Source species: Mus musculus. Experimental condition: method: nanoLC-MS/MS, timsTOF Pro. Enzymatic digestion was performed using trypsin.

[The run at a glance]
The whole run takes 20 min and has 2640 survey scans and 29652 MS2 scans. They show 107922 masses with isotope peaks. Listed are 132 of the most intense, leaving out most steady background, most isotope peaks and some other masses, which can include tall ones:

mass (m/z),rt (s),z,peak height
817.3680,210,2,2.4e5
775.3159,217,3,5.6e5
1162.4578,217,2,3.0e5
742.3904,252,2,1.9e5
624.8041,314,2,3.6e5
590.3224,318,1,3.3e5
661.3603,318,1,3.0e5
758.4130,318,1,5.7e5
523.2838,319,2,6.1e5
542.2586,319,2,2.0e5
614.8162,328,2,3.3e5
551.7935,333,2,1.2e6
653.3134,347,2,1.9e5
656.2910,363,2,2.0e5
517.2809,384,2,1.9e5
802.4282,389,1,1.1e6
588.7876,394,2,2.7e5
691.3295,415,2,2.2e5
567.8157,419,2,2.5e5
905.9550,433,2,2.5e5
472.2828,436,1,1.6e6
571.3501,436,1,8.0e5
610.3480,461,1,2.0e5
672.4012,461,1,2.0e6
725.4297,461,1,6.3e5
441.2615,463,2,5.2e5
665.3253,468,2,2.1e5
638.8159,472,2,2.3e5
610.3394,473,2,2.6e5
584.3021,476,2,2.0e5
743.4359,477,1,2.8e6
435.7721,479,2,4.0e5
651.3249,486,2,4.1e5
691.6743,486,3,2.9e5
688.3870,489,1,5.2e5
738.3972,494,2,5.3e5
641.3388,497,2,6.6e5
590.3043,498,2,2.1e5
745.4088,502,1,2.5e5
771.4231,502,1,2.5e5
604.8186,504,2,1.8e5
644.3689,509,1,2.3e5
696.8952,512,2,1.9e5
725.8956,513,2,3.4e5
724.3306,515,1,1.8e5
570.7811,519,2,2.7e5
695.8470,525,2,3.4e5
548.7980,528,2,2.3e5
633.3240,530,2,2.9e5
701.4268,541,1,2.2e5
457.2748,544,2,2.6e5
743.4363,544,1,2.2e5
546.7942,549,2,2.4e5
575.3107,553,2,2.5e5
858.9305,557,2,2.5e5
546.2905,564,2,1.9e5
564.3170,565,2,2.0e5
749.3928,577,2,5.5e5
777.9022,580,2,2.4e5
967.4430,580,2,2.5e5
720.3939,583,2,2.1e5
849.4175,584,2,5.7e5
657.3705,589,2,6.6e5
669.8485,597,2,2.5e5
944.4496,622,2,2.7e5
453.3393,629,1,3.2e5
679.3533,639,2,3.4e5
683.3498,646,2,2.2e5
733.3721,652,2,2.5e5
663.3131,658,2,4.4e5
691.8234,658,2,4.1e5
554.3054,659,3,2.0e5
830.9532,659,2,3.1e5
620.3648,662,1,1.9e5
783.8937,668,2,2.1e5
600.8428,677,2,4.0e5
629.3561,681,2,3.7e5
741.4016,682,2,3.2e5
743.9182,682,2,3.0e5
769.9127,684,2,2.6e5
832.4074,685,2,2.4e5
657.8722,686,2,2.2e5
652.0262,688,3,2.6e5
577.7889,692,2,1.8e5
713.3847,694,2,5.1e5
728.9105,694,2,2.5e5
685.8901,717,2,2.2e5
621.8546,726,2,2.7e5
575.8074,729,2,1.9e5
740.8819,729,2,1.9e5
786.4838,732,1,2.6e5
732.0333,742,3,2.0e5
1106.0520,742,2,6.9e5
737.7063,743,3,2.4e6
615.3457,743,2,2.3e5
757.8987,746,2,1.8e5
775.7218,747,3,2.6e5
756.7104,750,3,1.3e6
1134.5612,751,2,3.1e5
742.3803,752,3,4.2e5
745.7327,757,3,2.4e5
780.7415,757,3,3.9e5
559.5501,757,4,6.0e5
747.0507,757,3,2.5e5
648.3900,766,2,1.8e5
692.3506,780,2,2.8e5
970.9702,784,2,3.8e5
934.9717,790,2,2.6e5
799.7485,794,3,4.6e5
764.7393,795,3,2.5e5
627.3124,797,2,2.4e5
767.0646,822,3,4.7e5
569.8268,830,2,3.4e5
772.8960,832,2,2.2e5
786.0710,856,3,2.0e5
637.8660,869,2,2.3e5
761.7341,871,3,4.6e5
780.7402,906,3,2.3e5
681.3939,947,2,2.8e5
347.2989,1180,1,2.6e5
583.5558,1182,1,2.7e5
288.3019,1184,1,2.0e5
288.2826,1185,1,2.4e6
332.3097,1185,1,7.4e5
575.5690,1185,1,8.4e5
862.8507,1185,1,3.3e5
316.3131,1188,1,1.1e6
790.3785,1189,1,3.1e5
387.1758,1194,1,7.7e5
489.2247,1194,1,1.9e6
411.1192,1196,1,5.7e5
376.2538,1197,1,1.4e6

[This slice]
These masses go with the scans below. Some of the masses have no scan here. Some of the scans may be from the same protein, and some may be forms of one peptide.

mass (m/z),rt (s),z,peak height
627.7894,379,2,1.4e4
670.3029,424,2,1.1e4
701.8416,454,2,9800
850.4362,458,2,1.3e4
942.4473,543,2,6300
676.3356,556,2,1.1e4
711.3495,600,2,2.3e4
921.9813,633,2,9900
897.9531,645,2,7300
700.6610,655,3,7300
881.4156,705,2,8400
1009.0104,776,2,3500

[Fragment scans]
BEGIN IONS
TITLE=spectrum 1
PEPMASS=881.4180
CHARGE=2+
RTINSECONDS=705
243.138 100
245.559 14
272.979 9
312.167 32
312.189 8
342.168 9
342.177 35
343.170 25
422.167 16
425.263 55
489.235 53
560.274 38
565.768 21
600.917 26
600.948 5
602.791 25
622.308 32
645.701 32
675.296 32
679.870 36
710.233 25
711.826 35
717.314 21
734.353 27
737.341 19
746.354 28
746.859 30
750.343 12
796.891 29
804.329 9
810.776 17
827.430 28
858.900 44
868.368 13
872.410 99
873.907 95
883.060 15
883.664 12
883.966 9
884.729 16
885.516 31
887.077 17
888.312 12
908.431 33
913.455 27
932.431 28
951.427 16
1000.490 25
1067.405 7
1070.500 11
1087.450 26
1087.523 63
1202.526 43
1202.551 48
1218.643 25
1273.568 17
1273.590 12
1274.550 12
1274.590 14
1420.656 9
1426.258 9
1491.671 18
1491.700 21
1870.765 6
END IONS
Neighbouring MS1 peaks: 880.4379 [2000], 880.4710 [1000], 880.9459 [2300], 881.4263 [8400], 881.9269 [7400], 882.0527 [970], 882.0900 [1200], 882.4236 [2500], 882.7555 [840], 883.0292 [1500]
Proposed peptide: not identified

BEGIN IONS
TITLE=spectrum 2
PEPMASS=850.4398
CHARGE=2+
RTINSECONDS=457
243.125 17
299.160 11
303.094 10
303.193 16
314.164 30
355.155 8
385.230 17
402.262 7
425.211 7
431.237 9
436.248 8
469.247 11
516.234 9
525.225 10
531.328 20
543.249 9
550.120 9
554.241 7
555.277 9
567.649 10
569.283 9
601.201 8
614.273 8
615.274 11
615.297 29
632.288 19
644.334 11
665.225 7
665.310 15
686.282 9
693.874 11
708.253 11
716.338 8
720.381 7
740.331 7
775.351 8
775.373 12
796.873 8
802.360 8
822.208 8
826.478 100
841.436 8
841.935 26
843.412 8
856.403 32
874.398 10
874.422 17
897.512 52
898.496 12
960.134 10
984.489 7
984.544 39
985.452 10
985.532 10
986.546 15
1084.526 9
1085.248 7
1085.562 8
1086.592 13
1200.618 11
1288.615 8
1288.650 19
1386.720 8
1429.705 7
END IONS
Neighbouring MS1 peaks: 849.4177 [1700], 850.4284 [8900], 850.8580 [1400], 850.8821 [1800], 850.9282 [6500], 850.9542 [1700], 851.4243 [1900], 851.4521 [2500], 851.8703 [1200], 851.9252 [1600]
Proposed peptide: IEAVSDTSAPQAQVGVK, good, 90%
Protein: RNA polymerase II-associated protein 3 (Rpap3, Q9D706)
Fragment ions:
mz,ion
826.478,y8
897.512,y9 +A
984.544,y10 +S
1200.618,y12 +DT
644.334,y13(2+) +S
1386.720,y14 +V
615.297,b6
716.338,b7 +T
874.422,b9 +SA
720.381,y15-18(2+)
856.403,b9-18
841.436,p-18(2+)
841.935,p-17(2+)
425.211,int PQAQ

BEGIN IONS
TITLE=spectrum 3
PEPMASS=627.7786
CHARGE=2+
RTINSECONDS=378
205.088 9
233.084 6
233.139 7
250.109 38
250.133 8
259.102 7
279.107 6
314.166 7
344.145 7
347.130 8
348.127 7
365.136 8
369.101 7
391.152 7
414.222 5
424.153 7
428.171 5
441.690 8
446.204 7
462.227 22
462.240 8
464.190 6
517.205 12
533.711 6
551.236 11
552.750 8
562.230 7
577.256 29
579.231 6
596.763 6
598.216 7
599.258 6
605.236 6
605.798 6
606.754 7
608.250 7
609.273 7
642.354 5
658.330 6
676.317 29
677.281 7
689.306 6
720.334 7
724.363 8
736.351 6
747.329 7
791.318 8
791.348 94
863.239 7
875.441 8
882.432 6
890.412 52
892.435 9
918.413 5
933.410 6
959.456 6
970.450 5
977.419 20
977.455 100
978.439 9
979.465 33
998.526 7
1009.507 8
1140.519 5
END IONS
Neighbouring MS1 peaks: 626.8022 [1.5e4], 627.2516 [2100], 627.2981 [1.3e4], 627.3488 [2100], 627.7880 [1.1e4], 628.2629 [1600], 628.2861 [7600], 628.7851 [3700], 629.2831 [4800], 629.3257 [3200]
Proposed peptide: [Carbamidomethyl]-GYSVDVDTEGR, good, 85%; or other, speculative, 15%
Protein: Serine/threonine-protein kinase 31 (Stk31, Q99MW1)
Fragment ions:
mz,ion
462.227,y4
577.256,y5 +D
676.317,y6 +V
791.348,y7 +D
890.412,y8 +V
977.455,y9 +S
1140.519,y10 +Y
365.136,b3 +[Carbamidomethyl]-GYS
579.231,b5 +VD
959.456,y9-18
347.130,b3-18
446.204,b4-18
314.166,int VDV

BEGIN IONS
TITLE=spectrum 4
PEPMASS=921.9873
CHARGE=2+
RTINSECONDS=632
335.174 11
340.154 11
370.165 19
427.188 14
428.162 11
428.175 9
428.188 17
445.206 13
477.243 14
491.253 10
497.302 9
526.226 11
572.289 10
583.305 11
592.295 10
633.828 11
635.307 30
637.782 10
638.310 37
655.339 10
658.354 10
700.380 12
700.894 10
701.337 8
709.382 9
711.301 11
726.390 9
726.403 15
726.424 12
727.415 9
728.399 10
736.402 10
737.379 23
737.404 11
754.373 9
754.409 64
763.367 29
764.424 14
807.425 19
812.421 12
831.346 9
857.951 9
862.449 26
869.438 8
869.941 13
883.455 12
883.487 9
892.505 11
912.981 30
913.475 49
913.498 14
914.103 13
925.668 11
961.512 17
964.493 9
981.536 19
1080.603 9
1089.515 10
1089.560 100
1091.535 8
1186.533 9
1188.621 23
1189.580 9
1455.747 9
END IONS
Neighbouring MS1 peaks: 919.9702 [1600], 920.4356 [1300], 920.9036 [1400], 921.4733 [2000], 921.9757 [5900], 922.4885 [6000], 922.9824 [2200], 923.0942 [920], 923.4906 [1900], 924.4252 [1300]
Proposed peptide: QTSAGPLVGAVVQGTNSTR, firm, 99%
Protein: Glycerol kinase 2 (Gk2, Q9WU65)
Fragment ions:
mz,ion
477.243,y4
635.307,y6 +GT
763.367,y7 +Q
862.449,y8 +V
961.512,y9 +V
1089.560,y11 +GA
1188.621,y12 +V
728.399,y15(2+) +GPL
807.425,y17(2+) +SA
857.951,y18(2+) +T
445.206,b5
655.339,b7 +PL
754.409,b8 +V
981.536,b11 +GAV
1080.603,b12 +V
427.188,b5-18
428.175,b5-17
638.310,b7-17
736.402,b8-18
737.379,b8-17
964.493,b11-17
912.981,p-18(2+)
913.475,p-17(2+)

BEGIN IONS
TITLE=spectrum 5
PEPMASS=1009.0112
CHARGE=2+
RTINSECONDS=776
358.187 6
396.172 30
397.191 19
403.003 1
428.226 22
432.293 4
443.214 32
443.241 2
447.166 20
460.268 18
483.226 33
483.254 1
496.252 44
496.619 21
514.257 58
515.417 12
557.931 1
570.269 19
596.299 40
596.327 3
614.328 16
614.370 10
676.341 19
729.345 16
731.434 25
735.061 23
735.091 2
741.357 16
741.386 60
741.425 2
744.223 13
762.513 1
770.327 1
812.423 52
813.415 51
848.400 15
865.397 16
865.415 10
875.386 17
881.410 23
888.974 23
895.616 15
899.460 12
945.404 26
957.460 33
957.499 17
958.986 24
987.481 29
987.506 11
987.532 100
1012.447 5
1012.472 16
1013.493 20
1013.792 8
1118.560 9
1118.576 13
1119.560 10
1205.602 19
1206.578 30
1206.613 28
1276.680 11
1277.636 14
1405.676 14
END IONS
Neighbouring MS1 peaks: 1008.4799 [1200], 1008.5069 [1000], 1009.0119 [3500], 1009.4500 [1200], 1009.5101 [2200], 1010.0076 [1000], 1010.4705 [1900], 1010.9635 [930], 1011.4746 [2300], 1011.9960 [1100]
Proposed peptide: [Carbamidomethyl]-ANLSAVQASMPLTSEEALK, tentative, 40%; or other, tentative, 60%
Protein: Serine/threonine-protein kinase 31 (Stk31, Q99MW1), if the peptide is right
Fragment ions:
mz,ion
460.268,y4
676.341,y6 +SE
987.532,y9 +PLT
1118.576,y10 +M
1205.602,y11 +S
514.257,b5
741.386,b7 +VQ
812.423,b8 +A
899.460,b9 +S
496.252,b5-18
596.299,b6-17
1012.472,b10-18
443.214,int EEAL
1206.613,y11 13C

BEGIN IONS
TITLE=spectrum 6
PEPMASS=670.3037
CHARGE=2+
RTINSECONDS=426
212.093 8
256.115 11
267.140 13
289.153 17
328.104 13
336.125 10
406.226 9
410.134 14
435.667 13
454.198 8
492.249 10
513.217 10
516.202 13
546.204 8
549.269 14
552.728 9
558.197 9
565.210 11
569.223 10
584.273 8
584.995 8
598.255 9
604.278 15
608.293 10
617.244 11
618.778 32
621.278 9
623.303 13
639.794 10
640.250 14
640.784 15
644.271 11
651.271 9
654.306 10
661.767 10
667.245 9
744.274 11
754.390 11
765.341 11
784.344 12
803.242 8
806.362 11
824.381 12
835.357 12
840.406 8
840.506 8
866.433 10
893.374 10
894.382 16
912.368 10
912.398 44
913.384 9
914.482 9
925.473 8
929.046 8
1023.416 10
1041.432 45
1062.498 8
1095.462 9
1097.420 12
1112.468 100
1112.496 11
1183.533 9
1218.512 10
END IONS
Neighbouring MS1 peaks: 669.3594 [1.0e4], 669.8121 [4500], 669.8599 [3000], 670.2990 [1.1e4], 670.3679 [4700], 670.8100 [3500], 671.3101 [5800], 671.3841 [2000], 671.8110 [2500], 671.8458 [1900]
Proposed peptide: NLAEEESTFGDK, good, 90%
Protein: Dynein axonemal intermediate chain 3 (Dnai3, B2RY71)
Fragment ions:
mz,ion
654.306,y6
912.398,y8 +EE
1041.432,y9 +E
1112.468,y10 +A
549.269,y5-18
765.341,y7-18
894.382,y8-18
1023.416,y9-18
1095.462,y10-17
604.278,y11-18(2+)

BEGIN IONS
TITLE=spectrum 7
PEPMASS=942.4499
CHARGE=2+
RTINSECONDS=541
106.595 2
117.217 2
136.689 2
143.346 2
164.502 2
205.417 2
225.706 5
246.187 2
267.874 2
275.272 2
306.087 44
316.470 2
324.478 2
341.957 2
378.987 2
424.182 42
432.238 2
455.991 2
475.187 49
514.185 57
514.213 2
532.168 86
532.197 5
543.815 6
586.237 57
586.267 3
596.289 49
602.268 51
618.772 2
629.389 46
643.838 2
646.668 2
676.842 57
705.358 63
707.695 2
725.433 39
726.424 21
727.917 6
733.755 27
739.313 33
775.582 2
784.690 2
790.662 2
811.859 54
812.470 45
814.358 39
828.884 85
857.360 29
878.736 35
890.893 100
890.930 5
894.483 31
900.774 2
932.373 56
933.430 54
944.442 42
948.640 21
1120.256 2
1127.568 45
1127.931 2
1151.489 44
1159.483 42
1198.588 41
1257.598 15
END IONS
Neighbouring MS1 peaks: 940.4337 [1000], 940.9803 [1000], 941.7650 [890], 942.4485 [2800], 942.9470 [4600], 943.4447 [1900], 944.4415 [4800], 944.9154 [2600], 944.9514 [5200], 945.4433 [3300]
Proposed peptide: no peptide assigned

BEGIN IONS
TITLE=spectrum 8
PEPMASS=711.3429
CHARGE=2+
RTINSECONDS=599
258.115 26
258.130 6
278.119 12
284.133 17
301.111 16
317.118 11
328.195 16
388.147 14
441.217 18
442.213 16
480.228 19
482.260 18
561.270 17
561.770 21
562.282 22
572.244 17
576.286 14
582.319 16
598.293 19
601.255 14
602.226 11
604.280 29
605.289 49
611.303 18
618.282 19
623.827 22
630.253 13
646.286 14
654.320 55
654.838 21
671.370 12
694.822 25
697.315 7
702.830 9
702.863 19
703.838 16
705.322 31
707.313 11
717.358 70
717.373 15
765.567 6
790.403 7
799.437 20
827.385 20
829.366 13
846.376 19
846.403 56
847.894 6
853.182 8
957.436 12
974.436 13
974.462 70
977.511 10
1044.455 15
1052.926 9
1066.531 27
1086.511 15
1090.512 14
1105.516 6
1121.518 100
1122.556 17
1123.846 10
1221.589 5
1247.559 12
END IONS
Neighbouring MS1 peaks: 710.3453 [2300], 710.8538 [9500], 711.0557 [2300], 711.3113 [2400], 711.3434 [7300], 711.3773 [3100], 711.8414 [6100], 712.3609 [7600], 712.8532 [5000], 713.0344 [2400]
Proposed peptide: NSVFQEIYHER, firm, 99%
Protein: Serine/threonine-protein kinase 31 (Stk31, Q99MW1)
Fragment ions:
mz,ion
441.217,y3 +HER
604.280,y4 +Y
717.373,y5 +I
846.403,y6 +E
974.462,y7 +Q
1121.518,y8 +F
561.270,y8(2+)
654.320,y10(2+) +SV
705.322,b6
1247.559,b10
829.366,y6-17
957.436,y7-17
702.830,p-17(2+)
561.770,y8(2+) 13C

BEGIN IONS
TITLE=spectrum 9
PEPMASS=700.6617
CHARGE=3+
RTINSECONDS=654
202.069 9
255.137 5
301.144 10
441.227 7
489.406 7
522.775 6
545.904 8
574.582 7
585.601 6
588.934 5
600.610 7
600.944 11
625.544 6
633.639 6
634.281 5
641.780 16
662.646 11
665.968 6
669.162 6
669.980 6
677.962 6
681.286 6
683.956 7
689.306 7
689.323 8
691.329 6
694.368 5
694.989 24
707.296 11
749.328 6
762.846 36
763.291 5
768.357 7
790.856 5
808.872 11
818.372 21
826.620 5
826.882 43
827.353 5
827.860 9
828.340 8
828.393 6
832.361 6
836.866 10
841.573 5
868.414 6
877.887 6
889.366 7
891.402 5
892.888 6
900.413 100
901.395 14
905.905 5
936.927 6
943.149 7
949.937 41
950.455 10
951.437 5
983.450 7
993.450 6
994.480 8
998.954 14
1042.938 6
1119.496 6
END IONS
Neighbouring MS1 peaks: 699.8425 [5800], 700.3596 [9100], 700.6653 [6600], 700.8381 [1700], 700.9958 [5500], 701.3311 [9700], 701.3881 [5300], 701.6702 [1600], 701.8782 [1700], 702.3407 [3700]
Against scan 8, this peptide measures about 678.29 Da heavier. Shifted by that mass, divided by the ion's charge: scan 8's y3 to 1119.496 (y8 here), y8(2+) to 900.413 (y13(2+) here), y10(2+) to 993.450 (y15(2+) here).
Proposed peptide: NSVFQEIYHEREEYEK, good, 90%
Protein: Serine/threonine-protein kinase 31 (Stk31, Q99MW1)
Fragment ions:
mz,ion
1119.496,y8
641.780,y9(2+) +Y
762.846,y11(2+) +EI
826.882,y12(2+) +Q
900.413,y13(2+) +F
600.610,y13(3+)
949.937,y14(2+) +V
993.450,y15(2+) +S
301.144,b3 +NSV
689.323,y10-18(2+)
818.372,y12-17(2+)
891.402,y13-18(2+)
694.989,p-17(3+)
600.944,y13(3+) 13C

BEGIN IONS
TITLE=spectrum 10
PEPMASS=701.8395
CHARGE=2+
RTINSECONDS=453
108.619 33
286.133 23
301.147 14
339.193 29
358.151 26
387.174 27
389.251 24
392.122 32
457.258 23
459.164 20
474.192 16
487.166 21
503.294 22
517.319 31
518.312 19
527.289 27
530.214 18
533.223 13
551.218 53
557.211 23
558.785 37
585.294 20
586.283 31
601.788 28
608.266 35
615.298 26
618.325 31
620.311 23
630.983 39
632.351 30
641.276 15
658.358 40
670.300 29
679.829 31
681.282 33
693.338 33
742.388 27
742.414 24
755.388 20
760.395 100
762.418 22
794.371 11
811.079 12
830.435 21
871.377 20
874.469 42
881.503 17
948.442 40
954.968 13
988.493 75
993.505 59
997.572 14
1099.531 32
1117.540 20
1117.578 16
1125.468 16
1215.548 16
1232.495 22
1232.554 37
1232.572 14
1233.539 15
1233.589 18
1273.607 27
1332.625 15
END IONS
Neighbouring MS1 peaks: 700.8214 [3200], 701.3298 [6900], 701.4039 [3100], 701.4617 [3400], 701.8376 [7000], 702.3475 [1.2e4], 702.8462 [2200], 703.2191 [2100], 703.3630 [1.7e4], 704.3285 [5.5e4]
Proposed peptide: AVDEDLENQTLR, firm, 99%
Protein: Kinesin-associated protein 3 (Kifap3, P70188)
Fragment ions:
mz,ion
389.251,y3 +TLR
517.319,y4 +Q
760.395,y6 +EN
988.493,y8 +DL
1117.540,y9 +E
1232.572,y10 +D
530.214,b5
742.388,y6-18
1099.531,y9-18
1215.548,y10-17
693.338,p-17(2+)

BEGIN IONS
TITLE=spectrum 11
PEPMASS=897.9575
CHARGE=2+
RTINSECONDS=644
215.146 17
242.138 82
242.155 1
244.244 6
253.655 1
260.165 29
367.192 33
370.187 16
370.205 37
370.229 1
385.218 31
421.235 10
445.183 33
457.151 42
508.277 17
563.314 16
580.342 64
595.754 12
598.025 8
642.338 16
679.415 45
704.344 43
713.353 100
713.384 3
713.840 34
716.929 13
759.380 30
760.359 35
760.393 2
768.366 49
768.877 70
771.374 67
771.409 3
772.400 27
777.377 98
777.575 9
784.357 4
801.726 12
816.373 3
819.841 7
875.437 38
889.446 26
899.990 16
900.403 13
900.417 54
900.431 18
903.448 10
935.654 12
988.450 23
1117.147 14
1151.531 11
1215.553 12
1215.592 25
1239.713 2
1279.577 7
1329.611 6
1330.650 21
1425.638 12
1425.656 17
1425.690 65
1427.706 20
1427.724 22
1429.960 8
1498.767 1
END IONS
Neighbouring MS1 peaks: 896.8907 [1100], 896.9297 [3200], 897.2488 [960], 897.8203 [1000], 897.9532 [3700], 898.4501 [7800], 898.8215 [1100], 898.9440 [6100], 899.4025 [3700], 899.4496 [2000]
Proposed peptide: [Carbamidomethyl]-ALQPIVSEEEWAHTK, fair, 70%; or other, speculative, 30%
Protein: Carnitine O-acetyltransferase (Crat, P47934), if the peptide is right
Fragment ions:
mz,ion
385.218,y3 +HTK
642.338,y5 +WA
771.374,y6 +E
900.417,y7 +E
1215.553,y10 +VSE
1425.690,y12 +PI
713.353,y12(2+)
777.377,y13(2+) +Q
370.205,b3 +[Carbamidomethyl]-ALQ
580.342,b5 +PI
679.415,b6 +V
704.344,y12-18(2+)
768.366,y13-18(2+)
768.877,y13-17(2+)
563.314,b5-17
816.373,b14-17(2+)
889.446,p-17(2+)

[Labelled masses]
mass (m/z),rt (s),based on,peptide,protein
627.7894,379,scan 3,[Carbamidomethyl]-GYSVDVDTEGR,Stk31
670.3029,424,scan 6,NLAEEESTFGDK,Dnai3
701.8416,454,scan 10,AVDEDLENQTLR,Kifap3
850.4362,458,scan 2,IEAVSDTSAPQAQVGVK,Rpap3
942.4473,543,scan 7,unknown,-
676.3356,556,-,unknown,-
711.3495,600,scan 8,NSVFQEIYHER,Stk31
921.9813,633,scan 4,QTSAGPLVGAVVQGTNSTR,Gk2
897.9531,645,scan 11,[Carbamidomethyl]-ALQPIVSEEEWAHTK (uncertain),"Crat, if the peptide is right"
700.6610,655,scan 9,NSVFQEIYHEREEYEK,Stk31
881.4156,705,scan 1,unknown,-
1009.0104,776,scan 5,[Carbamidomethyl]-ANLSAVQASMPLTSEEALK (only a guess),"Stk31, if the peptide is right"

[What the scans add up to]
- Scans 3, 8 and 9: 3 peptides of Serine/threonine-protein kinase 31 (Stk31, Q99MW1). These scans cover residues 677-692 and 760-770 of its 1018 residues. Scan 5 may belong here too.